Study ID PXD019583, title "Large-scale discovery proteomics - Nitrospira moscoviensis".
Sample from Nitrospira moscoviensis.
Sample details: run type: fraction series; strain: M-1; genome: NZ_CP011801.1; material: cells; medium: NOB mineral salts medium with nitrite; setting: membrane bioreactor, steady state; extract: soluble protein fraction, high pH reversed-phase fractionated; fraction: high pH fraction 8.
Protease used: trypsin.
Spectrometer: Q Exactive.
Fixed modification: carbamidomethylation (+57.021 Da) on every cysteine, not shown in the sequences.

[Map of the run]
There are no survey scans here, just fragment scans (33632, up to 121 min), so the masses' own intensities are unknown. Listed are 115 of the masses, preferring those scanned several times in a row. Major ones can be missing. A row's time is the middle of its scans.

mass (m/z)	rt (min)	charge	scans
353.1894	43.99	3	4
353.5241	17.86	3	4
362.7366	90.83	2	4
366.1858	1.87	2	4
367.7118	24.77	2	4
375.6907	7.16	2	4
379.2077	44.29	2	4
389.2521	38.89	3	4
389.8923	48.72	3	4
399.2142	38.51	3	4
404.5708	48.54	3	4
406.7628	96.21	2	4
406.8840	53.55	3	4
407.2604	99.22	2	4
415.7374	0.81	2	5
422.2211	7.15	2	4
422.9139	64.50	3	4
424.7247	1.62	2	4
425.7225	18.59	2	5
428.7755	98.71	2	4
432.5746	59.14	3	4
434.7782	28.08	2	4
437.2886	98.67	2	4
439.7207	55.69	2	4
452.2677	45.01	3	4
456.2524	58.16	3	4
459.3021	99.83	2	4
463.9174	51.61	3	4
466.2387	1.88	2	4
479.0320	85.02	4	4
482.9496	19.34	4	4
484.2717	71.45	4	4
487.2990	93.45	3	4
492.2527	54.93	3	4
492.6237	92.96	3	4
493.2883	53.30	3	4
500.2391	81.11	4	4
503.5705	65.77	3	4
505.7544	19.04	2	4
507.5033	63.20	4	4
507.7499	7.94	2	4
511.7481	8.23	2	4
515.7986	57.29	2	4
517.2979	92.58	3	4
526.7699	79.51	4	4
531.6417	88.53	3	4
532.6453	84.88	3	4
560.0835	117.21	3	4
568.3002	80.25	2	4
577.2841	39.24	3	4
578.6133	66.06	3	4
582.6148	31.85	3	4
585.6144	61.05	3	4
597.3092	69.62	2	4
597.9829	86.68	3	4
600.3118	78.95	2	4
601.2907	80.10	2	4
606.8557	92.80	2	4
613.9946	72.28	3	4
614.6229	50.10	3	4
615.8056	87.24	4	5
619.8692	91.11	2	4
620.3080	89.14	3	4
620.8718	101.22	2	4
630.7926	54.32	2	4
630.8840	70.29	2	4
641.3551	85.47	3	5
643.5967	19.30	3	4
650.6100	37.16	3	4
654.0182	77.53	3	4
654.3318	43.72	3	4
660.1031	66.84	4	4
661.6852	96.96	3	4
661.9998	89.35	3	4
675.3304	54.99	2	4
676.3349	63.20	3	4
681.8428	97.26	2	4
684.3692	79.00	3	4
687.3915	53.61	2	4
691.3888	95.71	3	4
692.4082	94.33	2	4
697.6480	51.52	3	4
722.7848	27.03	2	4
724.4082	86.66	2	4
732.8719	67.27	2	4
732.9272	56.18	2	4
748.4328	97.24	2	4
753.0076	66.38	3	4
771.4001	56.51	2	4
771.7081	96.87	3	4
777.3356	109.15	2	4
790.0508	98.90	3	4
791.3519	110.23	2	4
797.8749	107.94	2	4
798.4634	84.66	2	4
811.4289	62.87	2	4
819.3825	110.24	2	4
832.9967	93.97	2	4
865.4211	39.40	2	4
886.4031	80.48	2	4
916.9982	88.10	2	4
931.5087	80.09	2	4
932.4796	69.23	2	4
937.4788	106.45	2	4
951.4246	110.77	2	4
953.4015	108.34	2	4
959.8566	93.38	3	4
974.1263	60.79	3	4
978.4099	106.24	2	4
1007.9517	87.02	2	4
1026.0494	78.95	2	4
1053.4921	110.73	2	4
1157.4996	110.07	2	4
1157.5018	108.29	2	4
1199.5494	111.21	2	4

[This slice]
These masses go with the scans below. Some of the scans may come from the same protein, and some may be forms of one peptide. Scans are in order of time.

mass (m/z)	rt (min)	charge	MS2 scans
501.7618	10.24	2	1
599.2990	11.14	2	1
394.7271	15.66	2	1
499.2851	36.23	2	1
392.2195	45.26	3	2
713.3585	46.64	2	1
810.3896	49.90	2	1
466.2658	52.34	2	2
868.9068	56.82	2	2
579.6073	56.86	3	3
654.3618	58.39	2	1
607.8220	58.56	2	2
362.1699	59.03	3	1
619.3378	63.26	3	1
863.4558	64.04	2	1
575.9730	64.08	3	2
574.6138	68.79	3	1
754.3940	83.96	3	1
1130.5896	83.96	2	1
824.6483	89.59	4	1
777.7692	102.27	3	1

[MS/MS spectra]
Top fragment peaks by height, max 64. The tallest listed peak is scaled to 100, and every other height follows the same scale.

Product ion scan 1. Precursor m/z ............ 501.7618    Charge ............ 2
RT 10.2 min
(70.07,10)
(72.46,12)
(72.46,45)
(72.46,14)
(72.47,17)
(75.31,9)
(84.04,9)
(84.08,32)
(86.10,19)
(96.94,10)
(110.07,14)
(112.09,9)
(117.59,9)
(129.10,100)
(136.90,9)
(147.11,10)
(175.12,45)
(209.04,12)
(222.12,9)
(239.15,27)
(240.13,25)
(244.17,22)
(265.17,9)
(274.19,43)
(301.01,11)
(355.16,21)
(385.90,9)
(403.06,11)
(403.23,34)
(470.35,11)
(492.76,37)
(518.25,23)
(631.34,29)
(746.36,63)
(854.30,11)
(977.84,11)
Hits:
- QKDLDEVR | 0.99
Source protein: DNA2/NAM7 helicase helicase domain-containing protein (NITMOv2_0128, A0A0K2G6J9)
Annotated peaks:
175.12,y1
274.19,y2
403.23,y3
518.25,y4
631.34,y5
746.36,y6
239.15,b2-18
240.13,b2-17
355.16,b3-17
492.76,precursor-18^2
84.04,imm E-18
84.08,imm K-17
86.10,imm L/I
112.09,imm R-17

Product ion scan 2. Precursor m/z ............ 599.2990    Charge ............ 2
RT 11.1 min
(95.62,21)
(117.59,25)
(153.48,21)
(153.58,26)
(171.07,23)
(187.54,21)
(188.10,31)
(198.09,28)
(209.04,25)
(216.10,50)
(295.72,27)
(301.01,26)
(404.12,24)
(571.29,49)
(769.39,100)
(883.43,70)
Hits:
- NTVNPTPNGQR | 0.90
Source protein: Iron(III) dicitrate transport protein FecA (fecA, A0A0K2G9R9)
Annotated peaks:
571.29,y5
769.39,y7
883.43,y8
216.10,b2
198.09,b2-18
188.10,a2

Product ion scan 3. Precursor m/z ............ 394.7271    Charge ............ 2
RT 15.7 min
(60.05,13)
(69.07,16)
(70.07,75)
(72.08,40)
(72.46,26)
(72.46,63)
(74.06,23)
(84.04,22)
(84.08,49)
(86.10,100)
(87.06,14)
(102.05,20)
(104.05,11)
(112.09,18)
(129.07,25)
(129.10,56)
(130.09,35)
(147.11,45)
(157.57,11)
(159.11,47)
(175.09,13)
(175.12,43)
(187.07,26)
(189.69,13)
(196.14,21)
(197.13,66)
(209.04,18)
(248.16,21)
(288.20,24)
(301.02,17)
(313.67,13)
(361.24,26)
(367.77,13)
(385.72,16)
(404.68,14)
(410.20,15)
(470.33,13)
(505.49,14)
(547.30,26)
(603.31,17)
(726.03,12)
Hits:
- QIGELTK | 0.98
Source protein: DNA2/NAM7 helicase helicase domain-containing protein (NITMOv2_0128, A0A0K2G6J9)
Annotated peaks:
147.11,y1
248.16,y2
361.24,y3
547.30,y5
129.10,y1-18
130.09,y1-17
410.20,b4-18
74.06,imm T
84.04,imm E-18
84.08,imm K-17
86.10,imm L/I
102.05,imm E

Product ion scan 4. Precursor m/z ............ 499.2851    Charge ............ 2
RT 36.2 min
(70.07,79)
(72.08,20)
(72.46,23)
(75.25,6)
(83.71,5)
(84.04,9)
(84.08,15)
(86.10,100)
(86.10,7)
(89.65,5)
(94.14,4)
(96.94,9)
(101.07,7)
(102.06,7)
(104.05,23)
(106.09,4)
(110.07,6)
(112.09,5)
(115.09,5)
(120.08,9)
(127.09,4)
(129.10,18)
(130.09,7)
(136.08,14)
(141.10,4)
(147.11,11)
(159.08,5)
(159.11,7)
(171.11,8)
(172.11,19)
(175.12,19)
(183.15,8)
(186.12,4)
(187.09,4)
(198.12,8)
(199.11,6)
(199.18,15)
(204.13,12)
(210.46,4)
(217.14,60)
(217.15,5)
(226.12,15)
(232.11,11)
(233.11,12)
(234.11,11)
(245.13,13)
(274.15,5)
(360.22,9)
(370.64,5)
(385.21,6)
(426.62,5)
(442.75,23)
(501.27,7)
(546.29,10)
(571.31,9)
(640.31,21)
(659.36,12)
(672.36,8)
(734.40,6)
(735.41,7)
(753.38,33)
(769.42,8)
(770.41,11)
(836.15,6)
Hits:
- LPQIGEGVGK | 0.99
Source protein: Sec-independent protein translocase protein TatA (tatA, A0A0K2G6Z2)
Annotated peaks:
147.11,y1
204.13,y2
360.22,y4
546.29,y6
659.36,y7
442.75,y9^2
129.10,y1-18
130.09,y1-17
186.12,y2-18
769.42,y8-18
770.41,y8-17
385.21,y8-18^2
183.15,a2
70.07,imm P
72.08,imm V
84.04,imm E-18
84.08,imm K-17
86.10,imm L/I
101.07,imm Q
102.06,imm E

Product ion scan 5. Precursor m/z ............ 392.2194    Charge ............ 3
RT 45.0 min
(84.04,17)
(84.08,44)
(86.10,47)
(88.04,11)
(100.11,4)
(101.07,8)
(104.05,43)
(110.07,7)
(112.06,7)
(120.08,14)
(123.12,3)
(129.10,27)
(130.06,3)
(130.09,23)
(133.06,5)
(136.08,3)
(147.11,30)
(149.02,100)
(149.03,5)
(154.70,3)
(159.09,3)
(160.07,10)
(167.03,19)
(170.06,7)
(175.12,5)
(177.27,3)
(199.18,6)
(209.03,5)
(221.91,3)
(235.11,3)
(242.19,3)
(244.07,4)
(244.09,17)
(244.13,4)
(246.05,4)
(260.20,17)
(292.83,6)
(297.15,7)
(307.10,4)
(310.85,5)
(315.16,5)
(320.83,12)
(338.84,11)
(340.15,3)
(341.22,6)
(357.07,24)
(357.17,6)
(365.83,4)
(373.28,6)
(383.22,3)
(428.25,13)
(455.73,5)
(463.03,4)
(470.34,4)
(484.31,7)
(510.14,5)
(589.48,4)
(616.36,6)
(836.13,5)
Hits:
- DKALMDQIIK | 0.99
Source protein: Uncharacterized protein (NITMOv2_4476, A0A0K2GIT2)
Annotated peaks:
147.11,y1
260.20,y2
373.28,y3
616.36,y5
244.13,b2
315.16,b3
428.25,b4
129.10,y1-18
130.09,y1-17
242.19,y2-18
484.31,y4-17
297.15,b3-18
88.04,a1
357.17,int(DQI)
84.04,imm Q-17
84.08,imm K-17
86.10,imm L/I
101.07,imm Q
104.05,imm M

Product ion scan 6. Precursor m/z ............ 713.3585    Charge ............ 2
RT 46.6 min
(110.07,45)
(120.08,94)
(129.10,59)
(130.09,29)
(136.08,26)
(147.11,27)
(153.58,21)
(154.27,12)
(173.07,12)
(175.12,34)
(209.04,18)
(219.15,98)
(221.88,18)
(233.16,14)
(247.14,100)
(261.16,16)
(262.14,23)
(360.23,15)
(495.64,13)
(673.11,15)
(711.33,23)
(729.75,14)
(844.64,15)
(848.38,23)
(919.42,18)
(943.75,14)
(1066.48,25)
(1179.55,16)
Hits:
- FVIFAHNATYDK | 0.99
Source protein: Peroxiredoxin (NITMOv2_4512, A0A0K2GIX0)
Annotated peaks:
147.11,y1
262.14,y2
711.33,y6
848.38,y7
919.42,y8
1066.48,y9
247.14,b2
360.23,b3
129.10,y1-18
130.09,y1-17
219.15,a2
233.16,int(IF-28)
261.16,int(IF)
110.07,imm H
120.08,imm F
136.08,imm Y

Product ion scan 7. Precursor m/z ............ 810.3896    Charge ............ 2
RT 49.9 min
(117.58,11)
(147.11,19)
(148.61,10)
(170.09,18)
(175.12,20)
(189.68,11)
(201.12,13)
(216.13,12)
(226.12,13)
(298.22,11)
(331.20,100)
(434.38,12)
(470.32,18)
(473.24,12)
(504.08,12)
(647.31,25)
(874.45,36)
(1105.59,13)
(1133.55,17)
Hits:
- GTIGGTCVNIGCVPSK | 0.90
Source protein: Mercuric reductase (merA, A0A0K2GIB4)
Annotated peaks:
147.11,y1
331.20,y3
647.31,y6
874.45,y8
1133.55,y10
216.13,y2-18

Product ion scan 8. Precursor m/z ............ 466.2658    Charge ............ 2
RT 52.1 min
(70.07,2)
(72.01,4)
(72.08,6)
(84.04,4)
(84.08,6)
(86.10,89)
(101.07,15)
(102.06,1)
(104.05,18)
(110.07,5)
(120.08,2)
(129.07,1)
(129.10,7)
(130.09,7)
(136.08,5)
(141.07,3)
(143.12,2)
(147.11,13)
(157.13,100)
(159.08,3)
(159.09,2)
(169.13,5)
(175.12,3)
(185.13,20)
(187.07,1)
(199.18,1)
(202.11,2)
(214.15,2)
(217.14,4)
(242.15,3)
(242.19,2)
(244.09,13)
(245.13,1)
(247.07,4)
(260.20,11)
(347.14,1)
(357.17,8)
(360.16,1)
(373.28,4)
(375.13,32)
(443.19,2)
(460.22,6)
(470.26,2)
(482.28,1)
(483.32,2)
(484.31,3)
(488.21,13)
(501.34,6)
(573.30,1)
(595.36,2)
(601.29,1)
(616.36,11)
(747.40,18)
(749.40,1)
Compared with scan 5, this peptide measures about 243.12 Da lighter. Recurring here: scan 5's y1, y2, y3 and y5. Shifted by that mass: that scan's b4 to 185.13 (b2 here).
Hits:
- ALMDQIIK | 0.99
Source protein: Uncharacterized protein (NITMOv2_4476, A0A0K2GIT2)
Annotated peaks:
147.11,y1
260.20,y2
373.28,y3
501.34,y4
616.36,y5
747.40,y6
185.13,b2
129.10,y1-18
130.09,y1-17
242.19,y2-18
483.32,y4-18
484.31,y4-17
157.13,a2
214.15,int(QI-28)
217.14,int(LM-28)
242.15,int(QI)
245.13,int(LM)
247.07,int(MD)
360.16,int(LMD)
375.13,int(MDQ)
470.26,int(DQII)
488.21,int(LMDQ)
84.04,imm Q-17
84.08,imm K-17
86.10,imm L/I
101.07,imm Q
104.05,imm M
Apparently also in the isolation window: GEGLGNQFLGHIR, charge 3, m/z 466.58; its peaks: y1 175.12, b2 187.07, b3 244.09, b4 357.17, y4 482.28, y5 595.36

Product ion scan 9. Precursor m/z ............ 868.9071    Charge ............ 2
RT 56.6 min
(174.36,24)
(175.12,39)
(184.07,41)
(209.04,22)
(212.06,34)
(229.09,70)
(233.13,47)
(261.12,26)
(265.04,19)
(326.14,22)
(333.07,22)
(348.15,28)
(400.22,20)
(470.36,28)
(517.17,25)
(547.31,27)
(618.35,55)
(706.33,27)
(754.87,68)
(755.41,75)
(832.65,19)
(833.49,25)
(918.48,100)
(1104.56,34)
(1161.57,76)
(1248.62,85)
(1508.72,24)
Hits:
- NNPYSGWYHAATTVR | 0.99
Source protein: Uncharacterized protein (NITMOv2_4476, A0A0K2GIT2)
Annotated peaks:
175.12,y1
547.31,y5
618.35,y6
755.41,y7
918.48,y8
1104.56,y9
1161.57,y10
1248.62,y11
706.33,y12^2
1508.72,y13
754.87,y13^2
229.09,b2
326.14,b3
212.06,b2-17
233.13,int(PY-28)
261.12,int(PY)
348.15,int(PYS)

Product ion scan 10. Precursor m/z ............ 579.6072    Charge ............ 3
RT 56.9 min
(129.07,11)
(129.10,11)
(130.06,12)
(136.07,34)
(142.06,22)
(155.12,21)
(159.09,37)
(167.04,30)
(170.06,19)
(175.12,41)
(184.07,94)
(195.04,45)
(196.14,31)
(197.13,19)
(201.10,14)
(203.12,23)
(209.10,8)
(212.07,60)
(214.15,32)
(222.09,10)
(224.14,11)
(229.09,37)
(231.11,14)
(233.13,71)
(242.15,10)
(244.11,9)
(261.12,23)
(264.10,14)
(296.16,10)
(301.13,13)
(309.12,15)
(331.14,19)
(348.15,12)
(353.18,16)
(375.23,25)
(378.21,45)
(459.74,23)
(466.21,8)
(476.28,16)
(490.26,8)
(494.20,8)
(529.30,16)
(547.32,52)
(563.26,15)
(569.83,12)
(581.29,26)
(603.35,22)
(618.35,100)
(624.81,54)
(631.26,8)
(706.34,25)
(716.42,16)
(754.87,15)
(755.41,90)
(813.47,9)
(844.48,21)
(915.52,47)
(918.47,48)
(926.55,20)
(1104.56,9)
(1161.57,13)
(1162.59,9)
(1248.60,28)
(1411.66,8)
Same neutral mass as scan 9, in a different charge state and at about the same time. The peaks in common include that scan's y6, y7, y8, y9, y10, y11, y12^2 and y13^2.
Hits:
- NNPYSGWYHAATTVR | 0.99
Source protein: Uncharacterized protein (NITMOv2_4476, A0A0K2GIT2)
Annotated peaks:
175.12,y1
375.23,y3
476.28,y4
547.32,y5
618.35,y6
755.41,y7
378.21,y7^2
918.47,y8
459.74,y8^2
1104.56,y9
1161.57,y10
581.29,y10^2
1248.60,y11
624.81,y11^2
1411.66,y12
706.34,y12^2
754.87,y13^2
229.09,b2
529.30,y5-18
212.07,b2-17
309.12,b3-17
201.10,a2
209.10,int(HA)
233.13,int(PY-28)
244.11,int(GW)
261.12,int(PY)
301.13,int(YH)
331.14,int(SGW)
348.15,int(PYS)
494.20,int(YSGW)
136.07,imm Y
159.09,imm W

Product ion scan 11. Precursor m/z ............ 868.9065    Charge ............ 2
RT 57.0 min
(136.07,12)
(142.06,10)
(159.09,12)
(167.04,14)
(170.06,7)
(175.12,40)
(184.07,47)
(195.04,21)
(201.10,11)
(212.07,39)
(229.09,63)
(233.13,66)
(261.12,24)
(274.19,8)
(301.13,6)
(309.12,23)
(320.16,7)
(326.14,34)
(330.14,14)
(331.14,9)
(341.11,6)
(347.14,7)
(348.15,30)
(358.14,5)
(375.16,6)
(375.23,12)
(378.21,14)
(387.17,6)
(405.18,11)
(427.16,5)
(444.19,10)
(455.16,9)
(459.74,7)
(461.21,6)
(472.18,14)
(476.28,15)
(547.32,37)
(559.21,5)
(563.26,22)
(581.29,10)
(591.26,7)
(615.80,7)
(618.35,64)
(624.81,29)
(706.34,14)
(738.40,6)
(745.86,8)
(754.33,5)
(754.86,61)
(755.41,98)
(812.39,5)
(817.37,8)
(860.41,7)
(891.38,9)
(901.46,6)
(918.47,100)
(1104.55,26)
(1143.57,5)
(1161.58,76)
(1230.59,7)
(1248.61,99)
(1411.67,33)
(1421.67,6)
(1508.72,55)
The same precursor as scan 9 and at about the same time. Shared peaks include that scan's y7, y8, y9, y10, y11, y12^2, y13 and y13^2.
Hits:
- NNPYSGWYHAATTVR | 0.99
Source protein: Uncharacterized protein (NITMOv2_4476, A0A0K2GIT2)
Annotated peaks:
175.12,y1
274.19,y2
375.23,y3
476.28,y4
547.32,y5
618.35,y6
755.41,y7
378.21,y7^2
918.47,y8
459.74,y8^2
1104.55,y9
1161.58,y10
581.29,y10^2
1248.61,y11
624.81,y11^2
1411.67,y12
706.34,y12^2
1508.72,y13
754.86,y13^2
229.09,b2
326.14,b3
1143.57,y10-18
1230.59,y11-18
615.80,y11-18^2
745.86,y13-18^2
212.07,b2-17
309.12,b3-17
472.18,b4-17
559.21,b5-17
201.10,a2
233.13,int(PY-28)
261.12,int(PY)
301.13,int(YH)
330.14,int(PYS-18)
331.14,int(SGW)
348.15,int(PYS)
375.16,int(NPY)
405.18,int(PYSG)
591.26,int(PYSGW)
136.07,imm Y
159.09,imm W

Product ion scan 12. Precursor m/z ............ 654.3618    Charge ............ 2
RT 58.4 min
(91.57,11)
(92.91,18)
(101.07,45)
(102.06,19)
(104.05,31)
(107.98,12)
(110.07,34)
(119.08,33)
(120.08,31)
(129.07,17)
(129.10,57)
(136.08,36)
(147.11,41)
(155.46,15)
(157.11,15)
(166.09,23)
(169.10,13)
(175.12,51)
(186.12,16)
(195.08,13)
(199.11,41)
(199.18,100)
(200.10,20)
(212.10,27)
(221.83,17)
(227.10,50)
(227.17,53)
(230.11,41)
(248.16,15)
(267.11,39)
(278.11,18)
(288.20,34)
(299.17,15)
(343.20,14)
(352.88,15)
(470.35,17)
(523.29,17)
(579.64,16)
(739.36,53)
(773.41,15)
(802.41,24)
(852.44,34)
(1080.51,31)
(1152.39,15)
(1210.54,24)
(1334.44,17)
Hits:
- LLTQLSEFQTK | 0.99
Source protein: DNA2/NAM7 helicase helicase domain-containing protein (NITMOv2_0128, A0A0K2G6J9)
Annotated peaks:
147.11,y1
248.16,y2
523.29,y4
739.36,y6
852.44,y7
227.17,b2
129.10,y1-18
199.18,a2
343.20,int(LTQ)
101.07,imm Q
102.06,imm E
120.08,imm F

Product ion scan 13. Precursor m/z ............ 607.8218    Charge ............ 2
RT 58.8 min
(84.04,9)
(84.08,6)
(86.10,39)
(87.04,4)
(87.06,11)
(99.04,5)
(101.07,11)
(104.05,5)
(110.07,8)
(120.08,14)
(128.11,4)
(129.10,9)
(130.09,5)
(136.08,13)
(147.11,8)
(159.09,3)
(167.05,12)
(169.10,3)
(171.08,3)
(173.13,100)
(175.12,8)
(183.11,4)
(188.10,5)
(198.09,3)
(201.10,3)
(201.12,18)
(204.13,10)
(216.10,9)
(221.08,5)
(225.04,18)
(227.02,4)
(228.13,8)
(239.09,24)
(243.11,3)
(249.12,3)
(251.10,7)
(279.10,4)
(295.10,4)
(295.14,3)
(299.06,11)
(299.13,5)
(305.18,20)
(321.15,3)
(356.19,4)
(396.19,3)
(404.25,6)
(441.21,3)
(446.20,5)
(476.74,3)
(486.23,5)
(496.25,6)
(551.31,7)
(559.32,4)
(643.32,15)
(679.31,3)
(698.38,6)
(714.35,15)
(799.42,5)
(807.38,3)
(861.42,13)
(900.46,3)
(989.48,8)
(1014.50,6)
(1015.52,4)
Hits:
- SINTTFFVTGK | 0.99
Source protein: Iron(III) dicitrate transport protein FecA (fecA, A0A0K2G9R9)
Annotated peaks:
147.11,y1
204.13,y2
305.18,y3
404.25,y4
551.31,y5
698.38,y6
799.42,y7
1014.50,y9
201.12,b2
129.10,y1-18
130.09,y1-17
183.11,b2-18
173.13,a2
188.10,int(NT-28)
198.09,int(NT-18)
216.10,int(NT)
228.13,int(IN)
249.12,int(TF)
295.14,int(FF)
396.19,int(TFF)
84.08,imm K-17
86.10,imm L/I
87.06,imm N
120.08,imm F

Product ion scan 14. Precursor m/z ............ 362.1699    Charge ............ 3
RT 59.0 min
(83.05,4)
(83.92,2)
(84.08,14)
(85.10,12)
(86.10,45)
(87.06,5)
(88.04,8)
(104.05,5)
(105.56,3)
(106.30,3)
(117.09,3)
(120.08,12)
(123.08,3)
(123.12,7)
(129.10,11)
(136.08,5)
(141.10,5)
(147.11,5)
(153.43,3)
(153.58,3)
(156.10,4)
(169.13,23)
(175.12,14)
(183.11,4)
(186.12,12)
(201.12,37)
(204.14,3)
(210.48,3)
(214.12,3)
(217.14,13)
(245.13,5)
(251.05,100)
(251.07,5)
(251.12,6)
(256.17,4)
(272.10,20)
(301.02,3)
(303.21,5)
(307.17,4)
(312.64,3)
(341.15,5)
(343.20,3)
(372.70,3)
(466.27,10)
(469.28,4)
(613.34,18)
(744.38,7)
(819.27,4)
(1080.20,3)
Hits:
- ISEM[Oxidation]FQDAK | 0.75
Source protein: Peroxiredoxin (NITMOv2_4512, A0A0K2GIX0), if the peptide is right
Annotated peaks:
147.11,y1
201.12,b2
129.10,y1-18
183.11,b2-18
84.08,imm K-17
86.10,imm L/I
88.04,imm D
104.05,imm M
120.08,imm F

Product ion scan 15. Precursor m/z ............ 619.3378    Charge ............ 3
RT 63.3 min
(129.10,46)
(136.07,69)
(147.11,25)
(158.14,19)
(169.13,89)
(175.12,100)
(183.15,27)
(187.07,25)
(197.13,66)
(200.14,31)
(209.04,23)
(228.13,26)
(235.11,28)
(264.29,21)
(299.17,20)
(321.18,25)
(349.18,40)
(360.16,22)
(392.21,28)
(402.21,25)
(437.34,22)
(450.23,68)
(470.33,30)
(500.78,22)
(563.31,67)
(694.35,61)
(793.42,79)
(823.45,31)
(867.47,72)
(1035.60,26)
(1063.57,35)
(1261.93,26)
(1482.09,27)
Hits:
- ADSNLRPIPVVMLTSSR | 0.99
Source protein: Signal transduction response regulator, receiver domain (NITMOv2_0154, A0A0K2G6V8)
Annotated peaks:
175.12,y1
349.18,y3
450.23,y4
563.31,y5
694.35,y6
793.42,y7
187.07,b2
867.47,b8
1063.57,b10
169.13,int(PV-28)
197.13,int(PV)
200.14,int(NL-28)
228.13,int(NL)

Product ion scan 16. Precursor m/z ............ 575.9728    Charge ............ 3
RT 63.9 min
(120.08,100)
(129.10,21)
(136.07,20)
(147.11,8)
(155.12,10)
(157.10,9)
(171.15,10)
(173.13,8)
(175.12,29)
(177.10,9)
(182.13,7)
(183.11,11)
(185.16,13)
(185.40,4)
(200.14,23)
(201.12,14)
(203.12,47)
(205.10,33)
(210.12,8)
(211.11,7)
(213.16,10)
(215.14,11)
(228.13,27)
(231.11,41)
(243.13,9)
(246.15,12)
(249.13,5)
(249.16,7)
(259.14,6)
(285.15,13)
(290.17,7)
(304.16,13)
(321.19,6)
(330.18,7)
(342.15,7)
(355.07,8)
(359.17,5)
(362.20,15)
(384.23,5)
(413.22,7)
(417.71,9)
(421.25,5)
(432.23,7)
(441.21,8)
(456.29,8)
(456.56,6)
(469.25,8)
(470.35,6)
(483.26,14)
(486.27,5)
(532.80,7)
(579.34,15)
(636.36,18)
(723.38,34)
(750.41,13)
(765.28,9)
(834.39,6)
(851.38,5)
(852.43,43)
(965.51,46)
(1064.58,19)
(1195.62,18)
Hits:
- FGVQVMVLESGPHVAR | 0.99
Source protein: Mercuric reductase (merA, A0A0K2GIB4)
Annotated peaks:
175.12,y1
246.15,y2
579.34,y5
290.17,y5^2
636.36,y6
723.38,y7
362.20,y7^2
852.43,y8
965.51,y9
483.26,y9^2
1064.58,y10
1195.62,y11
205.10,b2
304.16,b3
417.71,y8-18^2
177.10,a2
129.10,int(GV-28)
157.10,int(GV)
185.16,int(VL-28)
200.14,int(VQ-28)
203.12,int(VM-28)
213.16,int(VL)
215.14,int(LE-28)
228.13,int(VQ)
231.11,int(VM)
243.13,int(LE)
285.15,int(GVQ)
330.18,int(VMV)
359.17,int(QVM)
120.08,imm F

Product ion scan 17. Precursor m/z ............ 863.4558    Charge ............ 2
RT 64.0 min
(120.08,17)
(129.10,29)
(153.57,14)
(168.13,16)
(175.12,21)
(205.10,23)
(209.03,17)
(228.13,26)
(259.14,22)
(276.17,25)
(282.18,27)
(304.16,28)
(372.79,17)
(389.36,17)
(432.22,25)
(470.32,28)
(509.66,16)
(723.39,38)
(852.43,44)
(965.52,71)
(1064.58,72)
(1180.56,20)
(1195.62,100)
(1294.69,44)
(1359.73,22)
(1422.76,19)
The same neutral mass as scan 16, in a different charge state and at about the same time. The peaks in common include scan 16's b2, b3, y1, y7, y8, y9, y10 and y11.
Hits:
- FGVQVMVLESGPHVAR | 0.99
Source protein: Mercuric reductase (merA, A0A0K2GIB4)
Annotated peaks:
175.12,y1
723.39,y7
852.43,y8
965.52,y9
1064.58,y10
1195.62,y11
1294.69,y12
1422.76,y13
205.10,b2
304.16,b3
432.22,b4
276.17,a3
228.13,int(VQ)
120.08,imm F

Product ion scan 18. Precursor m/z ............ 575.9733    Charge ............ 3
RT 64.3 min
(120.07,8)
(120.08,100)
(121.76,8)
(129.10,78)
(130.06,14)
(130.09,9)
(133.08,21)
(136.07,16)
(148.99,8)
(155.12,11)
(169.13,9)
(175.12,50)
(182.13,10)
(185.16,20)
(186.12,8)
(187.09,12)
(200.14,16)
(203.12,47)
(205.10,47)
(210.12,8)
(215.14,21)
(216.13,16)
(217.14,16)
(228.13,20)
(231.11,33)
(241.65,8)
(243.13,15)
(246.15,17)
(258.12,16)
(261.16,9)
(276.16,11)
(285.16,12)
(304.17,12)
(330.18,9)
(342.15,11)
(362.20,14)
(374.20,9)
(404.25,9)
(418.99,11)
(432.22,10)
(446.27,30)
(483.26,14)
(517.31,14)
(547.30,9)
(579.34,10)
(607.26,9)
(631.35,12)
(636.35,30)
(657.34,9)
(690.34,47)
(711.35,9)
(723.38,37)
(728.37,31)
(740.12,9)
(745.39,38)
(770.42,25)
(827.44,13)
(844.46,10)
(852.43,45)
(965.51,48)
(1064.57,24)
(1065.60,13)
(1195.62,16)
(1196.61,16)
The same neutral mass as scan 17, at another charge and at about the same time. Recurring here: that scan's b3, b4, y1, y7, y8, y9, y10 and y11.
Hits:
- FGVQVMVLESGPHVAR | 0.99
Source protein: Mercuric reductase (merA, A0A0K2GIB4)
Annotated peaks:
175.12,y1
246.15,y2
241.65,y4^2
579.34,y5
636.35,y6
723.38,y7
362.20,y7^2
852.43,y8
965.51,y9
483.26,y9^2
1064.57,y10
1195.62,y11
205.10,b2
304.17,b3
432.22,b4
187.09,b2-18
285.16,int(GVQ)
330.18,int(VMV)
120.08,imm F
1196.61,y11+i
Apparently also in the isolation window: AWGKVDILVNNAGITR, charge 3, m/z 576.33; its peaks: b2 258.12, y2 276.16, y4 446.27, y6 631.35, b6 657.34, y7 745.39, b7 770.42, y8 844.46

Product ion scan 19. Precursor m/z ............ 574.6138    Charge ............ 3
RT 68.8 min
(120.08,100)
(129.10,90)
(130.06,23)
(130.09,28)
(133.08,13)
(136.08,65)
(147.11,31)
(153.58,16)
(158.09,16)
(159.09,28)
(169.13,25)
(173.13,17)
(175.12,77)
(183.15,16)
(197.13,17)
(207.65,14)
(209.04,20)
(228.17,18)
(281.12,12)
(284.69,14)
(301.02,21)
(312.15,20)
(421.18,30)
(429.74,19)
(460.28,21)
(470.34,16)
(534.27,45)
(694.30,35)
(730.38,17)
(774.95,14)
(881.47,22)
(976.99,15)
Hits:
- VKIPVDGGDFCLMDR | 0.90
Source protein: Putative enzyme (NITMOv2_3378, A0A0K2GFN1)
Annotated peaks:
175.12,y1
421.18,y3
534.27,y4
694.30,y5
228.17,b2
881.47,b9
158.09,y1-17
312.15,int(PVD)
120.08,imm F

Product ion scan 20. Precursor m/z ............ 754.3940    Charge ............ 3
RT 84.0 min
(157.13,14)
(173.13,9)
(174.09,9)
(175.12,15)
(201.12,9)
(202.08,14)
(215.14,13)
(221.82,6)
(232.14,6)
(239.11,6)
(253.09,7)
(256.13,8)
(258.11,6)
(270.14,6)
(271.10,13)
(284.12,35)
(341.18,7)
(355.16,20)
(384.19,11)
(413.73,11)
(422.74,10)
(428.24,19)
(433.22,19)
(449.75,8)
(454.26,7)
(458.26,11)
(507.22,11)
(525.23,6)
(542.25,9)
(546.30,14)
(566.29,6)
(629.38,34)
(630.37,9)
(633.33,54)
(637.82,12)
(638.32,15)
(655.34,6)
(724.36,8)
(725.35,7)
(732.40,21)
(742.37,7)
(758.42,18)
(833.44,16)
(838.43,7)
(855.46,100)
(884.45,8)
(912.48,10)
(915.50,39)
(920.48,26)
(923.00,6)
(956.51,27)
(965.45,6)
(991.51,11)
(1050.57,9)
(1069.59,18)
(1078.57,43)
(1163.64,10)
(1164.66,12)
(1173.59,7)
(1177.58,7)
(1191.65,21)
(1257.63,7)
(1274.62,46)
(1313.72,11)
Hits:
- NSSLSAISLLPGEASTVSISGNR as its M+1 isotope | 0.99
Source protein: Iron(III) dicitrate transport protein FecA (fecA, A0A0K2G9R9)
Annotated peaks:
175.12,y1
433.22,y4
546.30,y5
633.33,y6
732.40,y7
833.44,y8
920.48,y9
991.51,y10
1177.58,y12
1274.62,y13
637.82,y13^2
202.08,b2
271.10,b3-18
384.19,b4-18
542.25,b6-18
655.34,b7-18
742.37,b8-18
855.46,b9-18
174.09,a2
173.13,int(SL-28)
201.12,int(SL)
258.11,int(GEA)
284.12,int(PGE)
355.16,int(PGEA)
638.32,y13^2+i

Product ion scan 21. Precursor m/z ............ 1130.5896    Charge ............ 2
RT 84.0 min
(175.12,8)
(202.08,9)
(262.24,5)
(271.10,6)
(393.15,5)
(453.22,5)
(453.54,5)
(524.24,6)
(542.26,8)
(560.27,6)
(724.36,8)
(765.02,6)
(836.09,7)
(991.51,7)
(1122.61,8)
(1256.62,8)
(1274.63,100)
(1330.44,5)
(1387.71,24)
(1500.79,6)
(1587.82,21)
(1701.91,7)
Hits:
- NSSLSAISLLPGEASTVSISGNR | 0.90
Source protein: Iron(III) dicitrate transport protein FecA (fecA, A0A0K2G9R9)
Annotated peaks:
175.12,y1
991.51,y10
1274.63,y13
1387.71,y14
1500.79,y15
1587.82,y16
202.08,b2
560.27,b6
1256.62,y13-18
271.10,b3-18
542.26,b6-18
1122.61,b12-18

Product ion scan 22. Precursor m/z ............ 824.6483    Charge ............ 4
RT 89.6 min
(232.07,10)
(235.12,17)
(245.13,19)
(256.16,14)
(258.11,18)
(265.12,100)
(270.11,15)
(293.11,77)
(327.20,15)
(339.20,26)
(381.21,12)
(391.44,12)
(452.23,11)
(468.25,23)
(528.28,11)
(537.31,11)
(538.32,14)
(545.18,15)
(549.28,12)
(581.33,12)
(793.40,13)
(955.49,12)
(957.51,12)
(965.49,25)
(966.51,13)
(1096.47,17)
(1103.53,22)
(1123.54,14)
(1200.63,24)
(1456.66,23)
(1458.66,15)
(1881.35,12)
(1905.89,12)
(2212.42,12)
Hits:
- YEMAITPHSAGVPLQELGFEAQMHQFYAK as its M+2 isotope | 0.60
Source protein: DNA2/NAM7 helicase helicase domain-containing protein (NITMOv2_0128, A0A0K2G6J9), if the peptide is right
Annotated peaks:
381.21,y3
528.28,y4
793.40,y6
1123.54,y9
1456.66,y12
293.11,b2
265.12,a2
339.20,int(PLQ)
468.25,int(PLQE)
581.33,int(PLQEL)

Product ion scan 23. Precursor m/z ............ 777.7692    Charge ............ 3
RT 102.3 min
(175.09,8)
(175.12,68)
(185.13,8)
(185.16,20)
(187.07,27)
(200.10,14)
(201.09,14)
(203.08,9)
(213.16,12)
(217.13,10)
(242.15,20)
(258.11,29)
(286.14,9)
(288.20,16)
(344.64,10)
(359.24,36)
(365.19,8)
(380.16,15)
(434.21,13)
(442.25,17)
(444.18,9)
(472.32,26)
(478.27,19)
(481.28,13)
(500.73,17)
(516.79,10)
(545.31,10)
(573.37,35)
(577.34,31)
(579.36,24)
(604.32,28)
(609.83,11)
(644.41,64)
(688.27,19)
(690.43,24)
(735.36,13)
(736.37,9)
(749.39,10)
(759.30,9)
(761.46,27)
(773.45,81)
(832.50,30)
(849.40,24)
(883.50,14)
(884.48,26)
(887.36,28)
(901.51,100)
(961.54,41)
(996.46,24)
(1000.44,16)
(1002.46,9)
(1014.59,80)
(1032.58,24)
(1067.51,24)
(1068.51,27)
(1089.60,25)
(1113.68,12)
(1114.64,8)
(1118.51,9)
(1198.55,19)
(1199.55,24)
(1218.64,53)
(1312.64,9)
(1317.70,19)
Hits:
- LVGAHVLAAEAGEVIQEATLAIR | 0.99
Source protein: Mercuric reductase (merA, A0A0K2GIB4)
Annotated peaks:
175.12,y1
288.20,y2
359.24,y3
472.32,y4
573.37,y5
644.41,y6
773.45,y7
901.51,y8
1014.59,y9
213.16,b2
478.27,b5
577.34,b6
690.43,b7
761.46,b8
832.50,b9
961.54,b10
481.28,b10^2
1032.58,b11
516.79,b11^2
1089.60,b12
545.31,b12^2
1218.64,b13
609.83,b13^2
1317.70,b14
883.50,y8-18
884.48,y8-17
442.25,y8-18^2
185.16,a2
185.13,int(LA)
187.07,int(GE)
201.09,int(AE)
242.15,int(IQ)
258.11,int(QE)
365.19,int(VGAH)

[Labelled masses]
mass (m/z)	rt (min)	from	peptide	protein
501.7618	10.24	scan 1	QKDLDEVR	DNA2/NAM7 helicase helicase domain-containing protein (A0A0K2G6J9)
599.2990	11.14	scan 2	NTVNPTPNGQR	fecA
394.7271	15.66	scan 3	QIGELTK	DNA2/NAM7 helicase helicase domain-containing protein (A0A0K2G6J9)
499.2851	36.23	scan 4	LPQIGEGVGK	tatA
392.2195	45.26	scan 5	DKALMDQIIK	Uncharacterized protein (A0A0K2GIT2)
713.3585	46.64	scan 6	FVIFAHNATYDK	Peroxiredoxin (A0A0K2GIX0)
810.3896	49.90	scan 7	GTIGGTCVNIGCVPSK	merA
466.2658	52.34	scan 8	ALMDQIIK	Uncharacterized protein (A0A0K2GIT2)
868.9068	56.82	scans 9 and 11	NNPYSGWYHAATTVR	Uncharacterized protein (A0A0K2GIT2)
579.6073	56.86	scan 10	NNPYSGWYHAATTVR	Uncharacterized protein (A0A0K2GIT2)
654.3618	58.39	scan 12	LLTQLSEFQTK	DNA2/NAM7 helicase helicase domain-containing protein (A0A0K2G6J9)
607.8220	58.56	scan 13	SINTTFFVTGK	fecA
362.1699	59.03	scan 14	ISEM[Oxidation]FQDAK (uncertain)	Peroxiredoxin (A0A0K2GIX0), if the peptide is right
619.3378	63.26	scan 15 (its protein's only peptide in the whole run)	ADSNLRPIPVVMLTSSR	Signal transduction response regulator, receiver domain (A0A0K2G6V8) (rests on one peptide)
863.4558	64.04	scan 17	FGVQVMVLESGPHVAR	merA
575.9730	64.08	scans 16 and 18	FGVQVMVLESGPHVAR	merA
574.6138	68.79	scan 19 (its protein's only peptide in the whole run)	VKIPVDGGDFCLMDR	Putative enzyme (A0A0K2GFN1) (rests on one peptide)
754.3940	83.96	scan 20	NSSLSAISLLPGEASTVSISGNR as its M+1 isotope	fecA
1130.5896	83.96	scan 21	NSSLSAISLLPGEASTVSISGNR	fecA
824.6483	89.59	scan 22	YEMAITPHSAGVPLQELGFEAQMHQFYAK as its M+2 isotope (uncertain)	DNA2/NAM7 helicase helicase domain-containing protein (A0A0K2G6J9), if the peptide is right
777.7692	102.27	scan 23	LVGAHVLAAEAGEVIQEATLAIR	merA

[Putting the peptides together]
- Scans 1, 3 and 12: 3 peptides of DNA2/NAM7 helicase helicase domain-containing protein (NITMOv2_0128, A0A0K2G6J9). These scans cover residues 279-286, 292-302 and 344-350 of its 485 residues. Scan 22 may belong here too.
- Scans 2, 13, 20 and 21: 3 peptides of Iron(III) dicitrate transport protein FecA (fecA, A0A0K2G9R9). These scans cover residues 678-700, 740-750 and 769-779 of its 810 residues.
- Scans 5, 8, 9, 10 and 11: 3 peptides of Uncharacterized protein (NITMOv2_4476, A0A0K2GIT2). These scans cover residues 117-131 and 136-145 of its 169 residues.
- Scans 7, 16, 17, 18 and 23: 3 peptides of Mercuric reductase (merA, A0A0K2GIB4). These scans cover residues 123-138, 279-294 and 491-513 of its 554 residues.